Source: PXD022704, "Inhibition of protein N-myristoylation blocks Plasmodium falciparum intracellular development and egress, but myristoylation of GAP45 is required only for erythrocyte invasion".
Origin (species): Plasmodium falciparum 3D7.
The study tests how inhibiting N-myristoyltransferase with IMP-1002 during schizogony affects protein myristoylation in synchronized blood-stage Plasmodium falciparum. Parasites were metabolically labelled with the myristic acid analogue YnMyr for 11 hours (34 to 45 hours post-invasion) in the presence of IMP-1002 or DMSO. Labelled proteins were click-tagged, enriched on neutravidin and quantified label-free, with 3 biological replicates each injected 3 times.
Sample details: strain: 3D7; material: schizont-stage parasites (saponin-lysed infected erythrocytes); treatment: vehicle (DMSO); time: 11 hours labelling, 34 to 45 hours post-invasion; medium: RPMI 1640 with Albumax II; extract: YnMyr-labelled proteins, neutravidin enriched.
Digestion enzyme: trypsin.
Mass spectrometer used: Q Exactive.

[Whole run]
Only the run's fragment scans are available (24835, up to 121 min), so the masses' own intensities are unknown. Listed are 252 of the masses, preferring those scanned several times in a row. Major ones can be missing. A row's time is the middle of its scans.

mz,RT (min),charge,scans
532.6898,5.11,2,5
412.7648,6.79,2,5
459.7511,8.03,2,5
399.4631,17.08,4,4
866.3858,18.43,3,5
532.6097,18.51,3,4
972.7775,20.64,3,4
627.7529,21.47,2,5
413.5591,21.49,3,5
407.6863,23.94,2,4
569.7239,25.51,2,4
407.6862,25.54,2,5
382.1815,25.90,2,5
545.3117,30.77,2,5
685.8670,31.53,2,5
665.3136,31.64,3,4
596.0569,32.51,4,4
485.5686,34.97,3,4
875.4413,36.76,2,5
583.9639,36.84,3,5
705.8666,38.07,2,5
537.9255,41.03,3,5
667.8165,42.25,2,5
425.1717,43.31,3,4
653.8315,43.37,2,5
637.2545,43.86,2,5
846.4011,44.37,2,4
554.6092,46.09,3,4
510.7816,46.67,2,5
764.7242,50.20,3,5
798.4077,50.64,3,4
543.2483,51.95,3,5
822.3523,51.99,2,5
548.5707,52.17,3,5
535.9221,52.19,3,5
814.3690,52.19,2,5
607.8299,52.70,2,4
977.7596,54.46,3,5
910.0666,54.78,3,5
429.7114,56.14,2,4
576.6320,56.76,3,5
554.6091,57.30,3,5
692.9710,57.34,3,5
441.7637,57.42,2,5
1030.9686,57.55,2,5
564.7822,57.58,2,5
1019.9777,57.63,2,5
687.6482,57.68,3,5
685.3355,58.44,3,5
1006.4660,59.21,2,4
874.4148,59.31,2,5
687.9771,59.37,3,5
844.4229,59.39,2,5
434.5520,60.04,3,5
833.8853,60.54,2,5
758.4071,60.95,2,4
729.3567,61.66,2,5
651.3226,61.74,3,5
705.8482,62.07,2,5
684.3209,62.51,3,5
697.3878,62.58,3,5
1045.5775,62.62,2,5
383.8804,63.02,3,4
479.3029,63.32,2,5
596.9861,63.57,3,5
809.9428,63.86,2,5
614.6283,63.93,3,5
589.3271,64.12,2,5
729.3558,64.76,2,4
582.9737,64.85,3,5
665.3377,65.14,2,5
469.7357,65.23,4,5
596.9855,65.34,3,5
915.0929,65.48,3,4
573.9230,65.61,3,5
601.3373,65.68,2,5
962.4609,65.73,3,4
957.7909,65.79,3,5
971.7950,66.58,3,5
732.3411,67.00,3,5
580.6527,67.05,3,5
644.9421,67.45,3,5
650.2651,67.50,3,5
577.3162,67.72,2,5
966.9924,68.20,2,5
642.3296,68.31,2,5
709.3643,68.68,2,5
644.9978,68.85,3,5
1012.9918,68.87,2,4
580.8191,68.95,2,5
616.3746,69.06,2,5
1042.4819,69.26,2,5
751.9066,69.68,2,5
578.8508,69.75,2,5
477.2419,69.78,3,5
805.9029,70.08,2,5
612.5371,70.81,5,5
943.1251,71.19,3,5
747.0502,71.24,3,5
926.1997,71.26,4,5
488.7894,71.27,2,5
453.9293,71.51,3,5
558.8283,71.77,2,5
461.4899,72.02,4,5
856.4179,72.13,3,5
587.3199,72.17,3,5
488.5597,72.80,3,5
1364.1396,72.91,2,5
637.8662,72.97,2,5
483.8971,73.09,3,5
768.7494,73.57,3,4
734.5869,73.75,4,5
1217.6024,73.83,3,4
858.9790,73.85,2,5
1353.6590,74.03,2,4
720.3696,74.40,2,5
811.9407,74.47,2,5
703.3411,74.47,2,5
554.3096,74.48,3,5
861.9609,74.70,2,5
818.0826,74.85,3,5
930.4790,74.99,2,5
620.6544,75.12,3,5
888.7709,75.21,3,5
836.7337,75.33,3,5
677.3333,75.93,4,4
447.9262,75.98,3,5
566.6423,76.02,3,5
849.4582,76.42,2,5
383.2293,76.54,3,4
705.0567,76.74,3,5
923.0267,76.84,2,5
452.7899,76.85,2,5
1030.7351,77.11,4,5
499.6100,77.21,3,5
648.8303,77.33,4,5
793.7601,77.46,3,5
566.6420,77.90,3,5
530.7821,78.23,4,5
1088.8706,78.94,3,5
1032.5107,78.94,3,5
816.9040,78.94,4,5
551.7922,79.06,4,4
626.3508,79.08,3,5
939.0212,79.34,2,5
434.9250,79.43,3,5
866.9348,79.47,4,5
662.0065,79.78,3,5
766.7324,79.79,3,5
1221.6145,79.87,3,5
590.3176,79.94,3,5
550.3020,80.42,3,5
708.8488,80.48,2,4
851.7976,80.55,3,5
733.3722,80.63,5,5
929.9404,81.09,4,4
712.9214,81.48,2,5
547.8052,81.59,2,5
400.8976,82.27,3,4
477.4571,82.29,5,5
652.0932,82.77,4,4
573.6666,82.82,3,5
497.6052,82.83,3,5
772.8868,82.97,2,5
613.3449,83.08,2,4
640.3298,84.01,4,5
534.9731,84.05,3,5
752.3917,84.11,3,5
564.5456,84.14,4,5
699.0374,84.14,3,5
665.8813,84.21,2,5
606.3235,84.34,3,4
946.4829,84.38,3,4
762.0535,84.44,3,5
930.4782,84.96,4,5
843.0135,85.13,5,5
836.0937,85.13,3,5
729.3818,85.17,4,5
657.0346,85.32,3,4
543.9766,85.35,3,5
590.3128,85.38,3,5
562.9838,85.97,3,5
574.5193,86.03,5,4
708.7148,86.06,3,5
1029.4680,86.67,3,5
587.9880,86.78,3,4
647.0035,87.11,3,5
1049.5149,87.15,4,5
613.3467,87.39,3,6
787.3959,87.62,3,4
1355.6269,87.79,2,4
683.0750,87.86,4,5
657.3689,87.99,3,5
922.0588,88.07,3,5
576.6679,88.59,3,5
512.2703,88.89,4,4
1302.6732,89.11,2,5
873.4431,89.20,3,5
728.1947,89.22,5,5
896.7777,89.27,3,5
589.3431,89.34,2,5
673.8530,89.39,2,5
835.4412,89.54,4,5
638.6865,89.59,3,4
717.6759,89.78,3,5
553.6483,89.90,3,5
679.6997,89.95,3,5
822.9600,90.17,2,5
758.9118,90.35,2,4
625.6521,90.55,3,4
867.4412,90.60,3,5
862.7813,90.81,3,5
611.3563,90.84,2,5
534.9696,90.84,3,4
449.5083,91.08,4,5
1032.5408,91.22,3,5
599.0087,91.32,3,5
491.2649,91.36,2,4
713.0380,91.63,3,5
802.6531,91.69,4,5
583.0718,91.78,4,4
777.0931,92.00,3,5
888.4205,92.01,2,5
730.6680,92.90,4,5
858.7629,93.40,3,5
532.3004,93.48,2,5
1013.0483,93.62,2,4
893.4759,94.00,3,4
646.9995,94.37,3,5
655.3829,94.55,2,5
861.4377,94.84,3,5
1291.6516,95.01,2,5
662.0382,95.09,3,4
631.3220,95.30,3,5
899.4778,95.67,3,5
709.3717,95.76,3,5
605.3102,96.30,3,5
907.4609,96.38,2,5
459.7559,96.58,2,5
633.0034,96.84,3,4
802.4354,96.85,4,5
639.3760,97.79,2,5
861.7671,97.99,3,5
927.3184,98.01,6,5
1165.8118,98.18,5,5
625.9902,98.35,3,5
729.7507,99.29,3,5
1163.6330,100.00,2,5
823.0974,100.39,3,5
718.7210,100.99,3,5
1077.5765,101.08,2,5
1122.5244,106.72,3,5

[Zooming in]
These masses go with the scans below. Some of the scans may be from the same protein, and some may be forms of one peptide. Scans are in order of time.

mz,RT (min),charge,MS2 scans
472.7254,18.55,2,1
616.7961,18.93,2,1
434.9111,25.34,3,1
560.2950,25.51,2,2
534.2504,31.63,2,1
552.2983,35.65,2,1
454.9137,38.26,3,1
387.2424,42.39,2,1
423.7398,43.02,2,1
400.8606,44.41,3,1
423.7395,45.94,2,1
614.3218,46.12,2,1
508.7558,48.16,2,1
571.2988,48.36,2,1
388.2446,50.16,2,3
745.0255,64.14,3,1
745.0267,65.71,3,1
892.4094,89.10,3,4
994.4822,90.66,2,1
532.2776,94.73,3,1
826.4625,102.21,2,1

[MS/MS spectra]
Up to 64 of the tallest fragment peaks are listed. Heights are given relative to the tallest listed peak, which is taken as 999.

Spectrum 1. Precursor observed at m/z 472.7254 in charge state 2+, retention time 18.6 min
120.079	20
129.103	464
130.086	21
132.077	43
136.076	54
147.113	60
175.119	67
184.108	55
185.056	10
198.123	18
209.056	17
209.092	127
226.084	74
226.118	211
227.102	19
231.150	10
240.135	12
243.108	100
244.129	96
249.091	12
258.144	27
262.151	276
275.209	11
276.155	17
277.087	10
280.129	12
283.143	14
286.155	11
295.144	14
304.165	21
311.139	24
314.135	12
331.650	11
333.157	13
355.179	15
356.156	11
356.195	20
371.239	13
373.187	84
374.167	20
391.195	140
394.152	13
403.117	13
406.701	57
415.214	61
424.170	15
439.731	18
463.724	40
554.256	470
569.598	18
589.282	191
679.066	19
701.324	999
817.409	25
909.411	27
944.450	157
Leading candidate: DKFYESR
Conf.: 99%
Source protein: Single-strand telomeric DNA-binding protein GBP2, putative (PF3D7_1006800, Q8IJX3)
Ions assigned: imm. F 120.079; imm. Y 136.076; y1 175.119; b2-H2O 226.118; b2-NH3 227.102; b2 244.129; y2 262.151; int FY-CO 283.143; int FY 311.139; b3-H2O 373.187; b3-NH3 374.167; b3 391.195; y6-NH3^2 406.701; y6^2 415.214; prec-H2O^2 463.724; b4 554.256; y5 701.324; prec 944.450

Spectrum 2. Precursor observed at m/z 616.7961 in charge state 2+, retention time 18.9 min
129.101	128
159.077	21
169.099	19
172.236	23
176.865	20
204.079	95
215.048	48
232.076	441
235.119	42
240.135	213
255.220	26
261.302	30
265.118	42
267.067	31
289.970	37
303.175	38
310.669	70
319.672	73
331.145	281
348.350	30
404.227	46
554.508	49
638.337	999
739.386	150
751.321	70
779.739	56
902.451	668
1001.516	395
Leading candidate: AC[Carbamidomethyl]VYTPHTAGR
Conf.: 99%
Source protein: 40S ribosomal protein S5, putative (PF3D7_0721600, Q8IBN5)
Ions assigned: a2 204.079; b2 232.076; int PH 235.119; int YT 265.118; y3 303.175; y6-H2O^2 310.669; y6^2 319.672; b3 331.145; y4 404.227; y6 638.337; y7 739.386; y8 902.451; y9 1001.516

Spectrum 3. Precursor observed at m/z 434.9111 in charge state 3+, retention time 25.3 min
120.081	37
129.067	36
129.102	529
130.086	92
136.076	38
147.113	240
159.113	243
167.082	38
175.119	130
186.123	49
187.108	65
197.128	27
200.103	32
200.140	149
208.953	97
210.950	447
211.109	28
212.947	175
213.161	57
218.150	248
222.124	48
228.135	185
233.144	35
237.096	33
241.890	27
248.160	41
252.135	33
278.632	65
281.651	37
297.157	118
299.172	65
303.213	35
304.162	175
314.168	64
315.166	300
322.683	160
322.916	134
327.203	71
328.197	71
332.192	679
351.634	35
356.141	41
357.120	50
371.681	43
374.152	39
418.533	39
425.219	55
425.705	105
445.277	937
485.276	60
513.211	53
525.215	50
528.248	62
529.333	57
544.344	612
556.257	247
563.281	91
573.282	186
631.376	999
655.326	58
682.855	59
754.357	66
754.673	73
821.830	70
Leading candidate: AKQMNVSVINAK
Conf.: 99%
Source protein: 60S ribosomal protein L32 (PF3D7_0903900, Q8I3B0)
Ions assigned: y1-H2O 129.102; y1-NH3 130.086; y1 147.113; int VS-CO 159.113; int VS 187.108; b2 200.140; int VI 213.161; y2 218.150; int IN 228.135; b5-NH3^2 278.632; int INA 299.172; y3-NH3 315.166; int VIN 327.203; b3 328.197; y3 332.192; b7-NH3^2 371.681; int QMN 374.152; y4 445.277; y5 544.344; b5-NH3 556.257; b5 573.282; y6 631.376; b6-NH3 655.326

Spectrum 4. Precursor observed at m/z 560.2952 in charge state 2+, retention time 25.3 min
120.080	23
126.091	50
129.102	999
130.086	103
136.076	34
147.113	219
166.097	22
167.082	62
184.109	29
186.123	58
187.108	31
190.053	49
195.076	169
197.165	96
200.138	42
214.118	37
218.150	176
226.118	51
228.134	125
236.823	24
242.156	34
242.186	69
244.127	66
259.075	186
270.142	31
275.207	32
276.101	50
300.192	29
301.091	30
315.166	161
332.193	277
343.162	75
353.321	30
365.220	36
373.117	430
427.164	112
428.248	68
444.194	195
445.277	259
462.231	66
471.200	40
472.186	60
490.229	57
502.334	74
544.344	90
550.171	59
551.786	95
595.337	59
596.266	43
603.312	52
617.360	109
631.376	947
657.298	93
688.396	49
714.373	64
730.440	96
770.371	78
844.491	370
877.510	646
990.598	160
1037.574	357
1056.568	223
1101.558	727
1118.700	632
Relative to scan 3, this peptide measures about 183.14 Da lighter. Shared peaks include scan 3's y1, y2, y3, y4, y5 and y6.
Leading candidate: QM[Oxidation]NVSVINAK
Conf.: 99%
Source protein: 60S ribosomal protein L32 (PF3D7_0903900, Q8I3B0)
Ions assigned: y1-H2O 129.102; y1-NH3 130.086; y1 147.113; y2-H2O 200.138; y2 218.150; b2-NH3 259.075; b2 276.101; int SVI 300.192; y3-NH3 315.166; y3 332.193; b3-NH3 373.117; y4-NH3 428.248; y4 445.277; b4-H2O 471.200; b4-NH3 472.186; y5 544.344; prec-NH3^2 551.786; y6 631.376; b6-H2O 657.298; y7 730.440; y8 844.491

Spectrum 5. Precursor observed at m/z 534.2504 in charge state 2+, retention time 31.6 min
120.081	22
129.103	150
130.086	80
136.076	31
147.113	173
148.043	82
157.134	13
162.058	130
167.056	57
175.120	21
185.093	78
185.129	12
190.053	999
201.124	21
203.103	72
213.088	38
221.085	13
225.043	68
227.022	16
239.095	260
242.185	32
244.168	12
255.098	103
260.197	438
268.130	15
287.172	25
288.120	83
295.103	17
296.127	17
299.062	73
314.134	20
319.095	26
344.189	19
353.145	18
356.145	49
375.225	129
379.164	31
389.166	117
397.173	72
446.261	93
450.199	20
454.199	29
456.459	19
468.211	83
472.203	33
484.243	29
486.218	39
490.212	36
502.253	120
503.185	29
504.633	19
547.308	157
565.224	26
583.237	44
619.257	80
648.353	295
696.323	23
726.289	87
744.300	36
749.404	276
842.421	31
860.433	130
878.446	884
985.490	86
Leading candidate: [Acetyl]-M[Oxidation]ETTTADIK
Conf.: 99%
Source protein: 40S ribosomal protein S5, putative (PF3D7_0721600, Q8IBN5)
Ions assigned: y1-H2O 129.103; y1-NH3 130.086; y1 147.113; a1 162.058; int TT-H2O 185.093; b1 190.053; int TT 203.103; y2-H2O 242.185; b2-CH4SO 255.098; y2 260.197; int TAD 288.120; b2 319.095; b3-CH4SO 356.145; y3 375.225; int TTAD 389.166; y4 446.261; prec-CH4SO^2 502.253; b4-H2O 503.185; y5 547.308; y6 648.353; b7-CH4SO 744.300; y7 749.404; y8-H2O 860.433; y8 878.446

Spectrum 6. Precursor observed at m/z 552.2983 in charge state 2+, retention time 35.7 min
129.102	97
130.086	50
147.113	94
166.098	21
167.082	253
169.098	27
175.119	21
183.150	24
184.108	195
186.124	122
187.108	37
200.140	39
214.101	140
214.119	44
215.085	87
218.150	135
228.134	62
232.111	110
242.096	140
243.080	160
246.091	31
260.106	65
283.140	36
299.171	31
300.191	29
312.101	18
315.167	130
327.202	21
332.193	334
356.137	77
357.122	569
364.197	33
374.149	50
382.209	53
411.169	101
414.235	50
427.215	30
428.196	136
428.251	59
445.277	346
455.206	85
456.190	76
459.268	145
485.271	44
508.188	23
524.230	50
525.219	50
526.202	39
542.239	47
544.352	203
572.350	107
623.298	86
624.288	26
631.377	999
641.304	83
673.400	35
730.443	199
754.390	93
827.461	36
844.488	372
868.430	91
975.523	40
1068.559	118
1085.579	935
Against scan 4, the neutral mass is about 15.99 Da lighter. The peaks in common include that scan's y1, y2, y3, y4, y6, y7 and y8. Shifted by that mass: that scan's b2 to 260.106.
Leading candidate: QMNVSVINAK
Conf.: 99%
Source protein: 60S ribosomal protein L32 (PF3D7_0903900, Q8I3B0)
Ions assigned: y1-H2O 129.102; y1-NH3 130.086; y1 147.113; int VS-H2O 169.098; int NV-CO 186.124; int VS 187.108; y2-H2O 200.140; int NV 214.119; y2 218.150; int IN 228.134; a2 232.111; b2-H2O 242.096; b2-NH3 243.080; int MN 246.091; b2 260.106; int INA 299.171; int SVI 300.191; y3-NH3 315.167; int VIN 327.202; y3 332.193; b3-H2O 356.137; b3-NH3 357.122; b3 374.149; y8-NH3^2 414.235; y4-NH3 428.251; y4 445.277; b4-H2O 455.206; b4-NH3 456.190; b5-H2O 542.239; y6 631.377; b6-H2O 641.304; y7 730.443; b7-H2O 754.390; y8-NH3 827.461; y8 844.488; b8-H2O 868.430; y9 975.523

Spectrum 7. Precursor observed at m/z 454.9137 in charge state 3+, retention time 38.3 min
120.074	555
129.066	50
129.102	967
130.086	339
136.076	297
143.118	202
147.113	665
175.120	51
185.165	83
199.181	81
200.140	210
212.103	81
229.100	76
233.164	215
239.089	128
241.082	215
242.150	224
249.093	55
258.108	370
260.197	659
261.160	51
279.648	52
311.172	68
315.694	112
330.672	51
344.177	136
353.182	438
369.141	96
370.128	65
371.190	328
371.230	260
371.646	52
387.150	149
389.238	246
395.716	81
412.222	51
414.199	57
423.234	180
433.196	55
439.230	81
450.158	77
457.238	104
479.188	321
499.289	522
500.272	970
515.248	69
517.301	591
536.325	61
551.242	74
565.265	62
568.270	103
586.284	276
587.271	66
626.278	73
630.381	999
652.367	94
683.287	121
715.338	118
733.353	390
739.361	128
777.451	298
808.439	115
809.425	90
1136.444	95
Leading candidate: AKQEEFLQEIK
Conf.: 99%
Source protein: DnaJ protein, putative (PF3D7_1143200, Q8IHT4)
Ions assigned: y1-H2O 129.102; y1-NH3 130.086; y1 147.113; b2 200.140; int FL-CO 233.164; int LQ 242.150; int QE 258.108; y2 260.197; int FL 261.160; b3-NH3 311.172; y5^2 315.694; int LQE-H2O 353.182; int QEE-H2O 369.141; int LQE 371.190; y3-H2O 371.230; int QEE 387.150; y3 389.238; b4-H2O 439.230; b4 457.238; y4-H2O 499.289; y4-NH3 500.272; int KQEE 515.248; y4 517.301; b5-H2O 568.270; b5 586.284; y5 630.381; b6-H2O 715.338; b6 733.353; y6 777.451

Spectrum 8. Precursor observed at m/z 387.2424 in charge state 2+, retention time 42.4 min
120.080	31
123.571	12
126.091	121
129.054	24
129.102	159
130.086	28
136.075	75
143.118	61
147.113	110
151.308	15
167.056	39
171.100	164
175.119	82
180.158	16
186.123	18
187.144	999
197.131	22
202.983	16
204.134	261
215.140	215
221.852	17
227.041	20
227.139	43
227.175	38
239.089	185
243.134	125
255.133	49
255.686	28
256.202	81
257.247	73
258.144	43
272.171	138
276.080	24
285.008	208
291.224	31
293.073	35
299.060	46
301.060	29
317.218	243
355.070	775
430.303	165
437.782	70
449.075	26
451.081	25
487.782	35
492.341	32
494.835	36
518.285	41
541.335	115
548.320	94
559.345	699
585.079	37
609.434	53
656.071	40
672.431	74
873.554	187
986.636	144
Leading candidate: TLEILGK
Conf.: 50%
Alternatives: TLELLGK (50%)
The I/L forms fit the peaks equally well.
Source protein: Esterase, putative (PF3D7_1038900, Q8IJ22)
Ions assigned (first sequence): y1-H2O 129.102; y1-NH3 130.086; y1 147.113; y2-H2O 186.123; a2 187.144; b2-H2O 197.131; y2 204.134; b2 215.140; int IL 227.175; int LE 243.134; y3 317.218; y4 430.303; y5-H2O 541.335; y5 559.345; y6 672.431

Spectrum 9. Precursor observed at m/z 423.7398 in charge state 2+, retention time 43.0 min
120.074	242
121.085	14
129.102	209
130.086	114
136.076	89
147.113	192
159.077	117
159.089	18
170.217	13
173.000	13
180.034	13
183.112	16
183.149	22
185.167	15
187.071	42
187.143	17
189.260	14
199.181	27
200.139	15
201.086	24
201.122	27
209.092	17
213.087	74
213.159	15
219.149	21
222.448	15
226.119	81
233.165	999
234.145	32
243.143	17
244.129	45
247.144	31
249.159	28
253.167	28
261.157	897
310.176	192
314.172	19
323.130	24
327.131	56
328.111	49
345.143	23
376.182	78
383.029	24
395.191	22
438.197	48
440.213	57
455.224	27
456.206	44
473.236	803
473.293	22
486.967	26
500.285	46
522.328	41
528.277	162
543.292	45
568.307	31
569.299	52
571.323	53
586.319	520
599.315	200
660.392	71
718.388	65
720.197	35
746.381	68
Leading candidate: FLLPNN[Deamidated]K
Conf.: 55%
Alternatives: FLLPN[Deamidated]NK (40%)
The site of the modification is ambiguous.
Source protein: 60S ribosomal protein L32 (PF3D7_0903900, Q8I3B0)
Ions assigned (first sequence): y1-H2O 129.102; y1-NH3 130.086; y1 147.113; a2 233.165; y2-H2O 244.129; b2 261.157; int PNN[Deamidated] 327.131; y3 376.182; int LPNN[Deamidated] 440.213; y4-H2O 455.224; y4-NH3 456.206; y4 473.236; b5-NH3 568.307; y5 586.319

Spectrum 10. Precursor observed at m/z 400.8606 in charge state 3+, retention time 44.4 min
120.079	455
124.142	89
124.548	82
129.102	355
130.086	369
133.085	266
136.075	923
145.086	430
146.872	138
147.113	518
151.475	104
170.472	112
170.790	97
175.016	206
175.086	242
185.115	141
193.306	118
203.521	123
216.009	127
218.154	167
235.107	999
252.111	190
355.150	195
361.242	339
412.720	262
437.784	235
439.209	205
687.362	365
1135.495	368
Leading candidate: not identified

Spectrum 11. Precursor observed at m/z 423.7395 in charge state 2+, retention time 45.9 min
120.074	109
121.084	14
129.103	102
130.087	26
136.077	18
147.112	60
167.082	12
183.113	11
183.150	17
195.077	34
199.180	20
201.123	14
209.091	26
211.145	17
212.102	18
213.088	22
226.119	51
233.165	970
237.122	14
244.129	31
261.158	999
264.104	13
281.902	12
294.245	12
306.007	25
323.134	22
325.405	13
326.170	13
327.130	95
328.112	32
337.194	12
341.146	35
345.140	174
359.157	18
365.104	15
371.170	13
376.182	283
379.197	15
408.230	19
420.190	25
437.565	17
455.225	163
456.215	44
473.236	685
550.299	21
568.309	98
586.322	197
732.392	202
Leading candidate: FLLPNN[Deamidated]K
Conf.: 90%
Alternatives: FLLPN[Deamidated]NK (5%)
The site of the modification is ambiguous.
Source protein: 60S ribosomal protein L32 (PF3D7_0903900, Q8I3B0)
Ions assigned (first sequence): y1-H2O 129.103; y1-NH3 130.087; y1 147.112; int LP-CO 183.150; int LP 211.145; int PN 212.102; a2 233.165; y4^2 237.122; y2-H2O 244.129; b2 261.158; int PNN[Deamidated] 327.130; y3-NH3 359.157; y3 376.182; y4-H2O 455.225; y4-NH3 456.215; y4 473.236; b5-NH3 568.309; y5 586.322

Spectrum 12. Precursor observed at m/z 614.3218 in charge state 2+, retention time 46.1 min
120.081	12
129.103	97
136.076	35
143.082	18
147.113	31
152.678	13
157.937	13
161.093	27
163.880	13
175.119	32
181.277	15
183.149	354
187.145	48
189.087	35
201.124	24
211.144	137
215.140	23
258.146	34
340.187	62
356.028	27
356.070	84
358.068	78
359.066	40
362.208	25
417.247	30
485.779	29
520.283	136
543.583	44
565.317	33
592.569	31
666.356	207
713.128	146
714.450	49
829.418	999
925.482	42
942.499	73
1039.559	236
Leading candidate: STPIYTYNLR
Conf.: 99%
Source protein: non-specific serine/threonine protein kinase (PF3D7_0805700, C0H4R8)
Ions assigned: imm. Y 136.076; a2 161.093; y1 175.119; int PI-CO 183.149; b2 189.087; int PI 211.144; a3 258.146; y8^2 520.283; y4 565.317; y5 666.356; y6 829.418; y7-NH3 925.482; y7 942.499; y8 1039.559

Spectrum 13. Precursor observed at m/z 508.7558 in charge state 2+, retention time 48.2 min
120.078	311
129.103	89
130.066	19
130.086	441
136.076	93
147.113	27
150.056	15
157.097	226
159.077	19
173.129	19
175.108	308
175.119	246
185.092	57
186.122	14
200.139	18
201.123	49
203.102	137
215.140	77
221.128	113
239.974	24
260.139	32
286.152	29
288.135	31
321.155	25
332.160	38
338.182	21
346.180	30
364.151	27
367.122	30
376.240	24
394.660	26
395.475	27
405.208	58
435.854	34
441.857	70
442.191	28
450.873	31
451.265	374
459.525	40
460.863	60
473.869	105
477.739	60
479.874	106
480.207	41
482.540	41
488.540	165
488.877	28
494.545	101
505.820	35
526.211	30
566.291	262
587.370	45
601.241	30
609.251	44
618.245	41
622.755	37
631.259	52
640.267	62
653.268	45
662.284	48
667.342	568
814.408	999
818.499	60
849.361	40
Leading candidate: TTFTDLYR
Conf.: 99%
Source protein: Plasmodium RESA N-terminal domain-containing protein (PF3D7_0731300, Q8IBE9)
Ions assigned: imm. Y 136.076; a2 175.108; y1 175.119; b2-H2O 185.092; b2 203.102; y2-NH3 321.155; b3-H2O 332.160; y2 338.182; int FTD 364.151; y3 451.265; y4 566.291; y5 667.342; y6 814.408

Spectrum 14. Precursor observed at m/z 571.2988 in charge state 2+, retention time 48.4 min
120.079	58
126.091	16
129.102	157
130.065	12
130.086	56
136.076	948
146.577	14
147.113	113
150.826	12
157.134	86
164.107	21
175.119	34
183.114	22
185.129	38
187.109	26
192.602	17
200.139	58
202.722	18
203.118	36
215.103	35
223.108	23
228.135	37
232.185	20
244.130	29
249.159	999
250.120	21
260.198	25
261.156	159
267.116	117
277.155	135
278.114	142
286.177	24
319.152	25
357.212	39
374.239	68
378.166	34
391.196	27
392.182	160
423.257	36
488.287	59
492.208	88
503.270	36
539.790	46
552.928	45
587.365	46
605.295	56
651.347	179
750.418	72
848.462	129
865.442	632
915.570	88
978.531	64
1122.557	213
Leading candidate: YLDVYNINK
Conf.: 99%
Source protein: Uncharacterized protein (PF3D7_0726400, C0H4P4)
Ions assigned: y1-H2O 129.102; y1-NH3 130.086; imm. Y 136.076; y1 147.113; int DV-CO 187.109; int NI-CO 200.139; int DV 215.103; int NI 228.135; y2-NH3 244.130; a2 249.159; int YN-CO 250.120; y2 261.156; b2 277.155; int YN 278.114; y3-NH3 357.212; y3 374.239; int DVY 378.166; int YNI 391.196; b3 392.182; y4 488.287; int DVYN 492.208; y5 651.347; y6 750.418; y7 865.442; y8 978.531

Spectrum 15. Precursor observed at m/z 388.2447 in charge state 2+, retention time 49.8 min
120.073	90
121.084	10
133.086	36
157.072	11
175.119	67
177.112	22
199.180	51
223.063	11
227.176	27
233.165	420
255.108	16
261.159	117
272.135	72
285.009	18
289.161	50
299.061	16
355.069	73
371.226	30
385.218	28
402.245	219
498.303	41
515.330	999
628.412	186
Leading candidate: IFILGGR
Conf.: 90%
Source protein: Serine/threonine-protein phosphatase (PF3D7_1466100, Q8IKH5)
Ions assigned: y1 175.119; int IL-CO 199.180; int IL 227.176; a2 233.165; b2 261.159; y3-NH3 272.135; y3 289.161; y4-NH3 385.218; y4 402.245; y5-NH3 498.303; y5 515.330

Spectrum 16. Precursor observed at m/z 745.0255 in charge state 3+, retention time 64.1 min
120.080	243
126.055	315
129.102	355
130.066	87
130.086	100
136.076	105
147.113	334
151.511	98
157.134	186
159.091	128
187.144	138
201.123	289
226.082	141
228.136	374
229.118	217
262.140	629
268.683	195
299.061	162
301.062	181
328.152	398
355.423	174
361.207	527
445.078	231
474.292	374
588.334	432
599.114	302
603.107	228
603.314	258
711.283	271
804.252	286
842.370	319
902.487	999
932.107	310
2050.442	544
Leading candidate: PTEMNSSLLDNESNLNLVDK
Conf.: 90%
Source protein: Cation diffusion facilitator family protein, putative (PF3D7_0715900, Q8IBU1)
Ions assigned: y1-H2O 129.102; y1-NH3 130.086; y1 147.113; int SL 201.123; int NL 228.136; int LD 229.118; y2 262.140; b3 328.152; y3 361.207; y4 474.292; y5 588.334; b8-H2O 842.370; y8 902.487

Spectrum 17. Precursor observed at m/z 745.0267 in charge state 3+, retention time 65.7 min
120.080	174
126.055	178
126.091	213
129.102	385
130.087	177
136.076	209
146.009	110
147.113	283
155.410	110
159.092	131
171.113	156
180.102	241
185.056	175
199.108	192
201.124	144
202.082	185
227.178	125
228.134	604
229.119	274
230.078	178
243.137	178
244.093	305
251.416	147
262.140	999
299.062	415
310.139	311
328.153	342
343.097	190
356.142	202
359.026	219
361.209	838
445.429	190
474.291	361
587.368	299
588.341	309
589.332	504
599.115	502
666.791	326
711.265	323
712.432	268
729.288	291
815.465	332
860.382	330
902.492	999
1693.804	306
The same precursor as scan 16, but 2 min later. Recurring here: scan 16's b3, y1, y2, y3, y4, y5 and y8.
Leading candidate: PTEMNSSLLDNESNLNLVDK
Conf.: 99%
Source protein: Cation diffusion facilitator family protein, putative (PF3D7_0715900, Q8IBU1)
Ions assigned: y1-H2O 129.102; y1-NH3 130.087; y1 147.113; a2 171.113; b2 199.108; int SL 201.124; int NS 202.082; int NL 228.134; int LD 229.119; int DN 230.078; int NE 244.093; y2 262.140; b3-H2O 310.139; b3 328.153; y3 361.209; y4 474.291; y5 588.341; b7-H2O 729.288; y7 815.465; b8 860.382; y8 902.492

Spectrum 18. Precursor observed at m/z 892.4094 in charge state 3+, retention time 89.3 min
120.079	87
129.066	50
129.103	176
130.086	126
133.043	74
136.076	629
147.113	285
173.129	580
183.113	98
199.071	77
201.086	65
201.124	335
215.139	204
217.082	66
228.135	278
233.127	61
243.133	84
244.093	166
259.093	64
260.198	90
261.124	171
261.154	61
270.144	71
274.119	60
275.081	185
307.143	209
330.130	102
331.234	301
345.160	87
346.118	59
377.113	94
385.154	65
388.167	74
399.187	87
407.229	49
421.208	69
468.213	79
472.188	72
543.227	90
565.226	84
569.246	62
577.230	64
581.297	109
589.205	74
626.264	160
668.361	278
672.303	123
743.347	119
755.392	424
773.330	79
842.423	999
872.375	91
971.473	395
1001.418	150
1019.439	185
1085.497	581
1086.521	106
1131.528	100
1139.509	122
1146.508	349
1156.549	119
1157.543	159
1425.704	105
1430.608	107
Leading candidate: SISEC[Carbamidomethyl]LAEEIINC[Carbamidomethyl]ANESSSSYAIK
Conf.: 99%
Source protein: 40S ribosomal protein S5, putative (PF3D7_0721600, Q8IBN5)
Ions assigned: y1-H2O 129.103; y1-NH3 130.086; imm. C(cam) 133.043; imm. Y 136.076; y1 147.113; a2 173.129; b2-H2O 183.113; int SE-H2O 199.071; int AE 201.086; b2 201.124; int EI-CO 215.139; int SE 217.082; int IN 228.135; int EI 243.133; int NE 244.093; int EE 259.093; y2 260.198; b3-H2O 270.144; int NC[Carbamidomethyl] 275.081; int AEE 330.130; y3 331.234; int C[Carbamidomethyl]LA 345.160; int NC[Carbamidomethyl]A 346.118; int SEC[Carbamidomethyl] 377.113; int INC[Carbamidomethyl] 388.167; b4-H2O 399.187; b5 577.230; y6 668.361; b6-H2O 672.303; b7-H2O 743.347; y7 755.392; y8 842.423; b8-H2O 872.375; y9 971.473; b9-H2O 1001.418; b9 1019.439; y10 1085.497; y11-NH3 1139.509; y11 1156.549; y11 M+1 1157.543; y13 1430.608

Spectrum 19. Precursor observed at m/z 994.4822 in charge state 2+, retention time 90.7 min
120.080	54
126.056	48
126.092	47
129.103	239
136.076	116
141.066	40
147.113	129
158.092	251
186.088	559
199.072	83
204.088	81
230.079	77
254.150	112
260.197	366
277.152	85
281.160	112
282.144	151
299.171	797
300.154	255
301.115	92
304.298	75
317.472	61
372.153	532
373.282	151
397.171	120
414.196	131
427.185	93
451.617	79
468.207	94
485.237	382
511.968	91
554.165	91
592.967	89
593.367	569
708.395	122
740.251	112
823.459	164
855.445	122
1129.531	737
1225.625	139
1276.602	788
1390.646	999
Leading candidate: NAIDALNFC[Carbamidomethyl]NFDGYILK
Conf.: 99%
Source protein: Single-strand telomeric DNA-binding protein GBP2, putative (PF3D7_1006800, Q8IJX3)
Ions assigned: imm. F 120.080; y1-H2O 129.103; imm. Y 136.076; y1 147.113; a2 158.092; b2 186.088; y2 260.197; b3-H2O 281.160; b3-NH3 282.144; b3 299.171; int AID 300.154; y3 373.282; b4-NH3 397.171; b4 414.196; b5-NH3 468.207; b5 485.237; y5 593.367; y6 708.395; y9 1129.531; y10 1276.602; y11 1390.646

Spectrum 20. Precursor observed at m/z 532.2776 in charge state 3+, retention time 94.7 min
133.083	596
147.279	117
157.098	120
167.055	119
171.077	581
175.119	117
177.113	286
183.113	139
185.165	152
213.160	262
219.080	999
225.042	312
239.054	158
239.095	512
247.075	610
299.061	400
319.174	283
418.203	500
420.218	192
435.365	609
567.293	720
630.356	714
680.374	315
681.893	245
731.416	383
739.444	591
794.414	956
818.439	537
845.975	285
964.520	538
Leading candidate: DMLTTTISTVLNER via the M+1 peak
Conf.: 90%
Source protein: PHAX domain-containing protein, putative (PF3D7_1021900, Q8IJI4)
Ions assigned: y1 175.119; a2 219.080; b2 247.075; y3 418.203; y5 630.356; y6 731.416; y7 818.439

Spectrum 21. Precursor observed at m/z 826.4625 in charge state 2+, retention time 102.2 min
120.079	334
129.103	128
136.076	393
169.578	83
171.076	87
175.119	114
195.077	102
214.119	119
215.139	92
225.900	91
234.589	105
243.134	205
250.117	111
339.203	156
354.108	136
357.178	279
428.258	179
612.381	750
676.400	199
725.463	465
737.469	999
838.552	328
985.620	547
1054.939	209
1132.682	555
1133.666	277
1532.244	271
Leading candidate: IENYFFLLPLINR
Conf.: 99%
Source protein: Uncharacterized protein (PF3D7_0726400, C0H4P4)
Ions assigned: imm. F 120.079; imm. Y 136.076; y1 175.119; a2 215.139; b2 243.134; b3 357.178; y5 612.381; y6 725.463; y7 838.552; y8 985.620; y9 1132.682

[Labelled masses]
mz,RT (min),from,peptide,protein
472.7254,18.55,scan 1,DKFYESR,"Single-strand telomeric DNA-binding protein GBP2, putative (Q8IJX3)"
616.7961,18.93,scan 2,AC[Carbamidomethyl]VYTPHTAGR,"40S ribosomal protein S5, putative (Q8IBN5)"
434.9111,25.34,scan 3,AKQMNVSVINAK,60S ribosomal protein L32 (Q8I3B0)
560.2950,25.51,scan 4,QM[Oxidation]NVSVINAK,60S ribosomal protein L32 (Q8I3B0)
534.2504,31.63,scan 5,[Acetyl]-M[Oxidation]ETTTADIK,"40S ribosomal protein S5, putative (Q8IBN5)"
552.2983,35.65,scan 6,QMNVSVINAK,60S ribosomal protein L32 (Q8I3B0)
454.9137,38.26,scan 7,AKQEEFLQEIK,"DnaJ protein, putative (Q8IHT4)"
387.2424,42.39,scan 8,TLEILGK (I or L uncertain),"Esterase, putative (Q8IJ22)"
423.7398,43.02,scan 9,FLLPNN[Deamidated]K (site uncertain),60S ribosomal protein L32 (Q8I3B0)
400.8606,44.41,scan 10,unassigned,-
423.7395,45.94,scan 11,FLLPNN[Deamidated]K (site uncertain),60S ribosomal protein L32 (Q8I3B0)
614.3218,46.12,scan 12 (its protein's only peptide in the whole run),STPIYTYNLR,non-specific serine/threonine protein kinase (C0H4R8) (rests on one peptide)
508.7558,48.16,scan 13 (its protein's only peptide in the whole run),TTFTDLYR,Plasmodium RESA N-terminal domain-containing protein (Q8IBE9) (rests on one peptide)
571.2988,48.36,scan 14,YLDVYNINK,Uncharacterized protein (C0H4P4)
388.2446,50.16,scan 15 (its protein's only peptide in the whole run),IFILGGR,Serine/threonine-protein phosphatase (Q8IKH5) (rests on one peptide)
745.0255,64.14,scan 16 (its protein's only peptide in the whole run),PTEMNSSLLDNESNLNLVDK,"Cation diffusion facilitator family protein, putative (Q8IBU1) (rests on one peptide)"
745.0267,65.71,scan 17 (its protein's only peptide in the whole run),PTEMNSSLLDNESNLNLVDK,"Cation diffusion facilitator family protein, putative (Q8IBU1) (rests on one peptide)"
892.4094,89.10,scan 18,SISEC[Carbamidomethyl]LAEEIINC[Carbamidomethyl]ANESSSSYAIK,"40S ribosomal protein S5, putative (Q8IBN5)"
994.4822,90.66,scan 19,NAIDALNFC[Carbamidomethyl]NFDGYILK,"Single-strand telomeric DNA-binding protein GBP2, putative (Q8IJX3)"
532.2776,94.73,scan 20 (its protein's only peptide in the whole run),DMLTTTISTVLNER via the M+1 peak,"PHAX domain-containing protein, putative (Q8IJI4) (rests on one peptide)"
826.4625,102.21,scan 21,IENYFFLLPLINR,Uncharacterized protein (C0H4P4)

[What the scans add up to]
- Scans 1 and 19: 2 peptides of Single-strand telomeric DNA-binding protein GBP2, putative (PF3D7_1006800, Q8IJX3). These scans cover residues 106-112 and 223-239 of its 246 residues.
- Scans 2, 5 and 18: 3 peptides of 40S ribosomal protein S5, putative (PF3D7_0721600, Q8IBN5). These scans cover residues 1-9, 36-46 and 159-182 of its 195 residues.
- Scans 3, 4, 6, 9 and 11: 3 peptides of 60S ribosomal protein L32 (PF3D7_0903900, Q8I3B0). These scans cover residues 65-71 and 112-123 of its 131 residues.
- Scans 14 and 21: 2 peptides of Uncharacterized protein (PF3D7_0726400, C0H4P4). These scans cover residues 569-577 and 1223-1235 of its 4944 residues.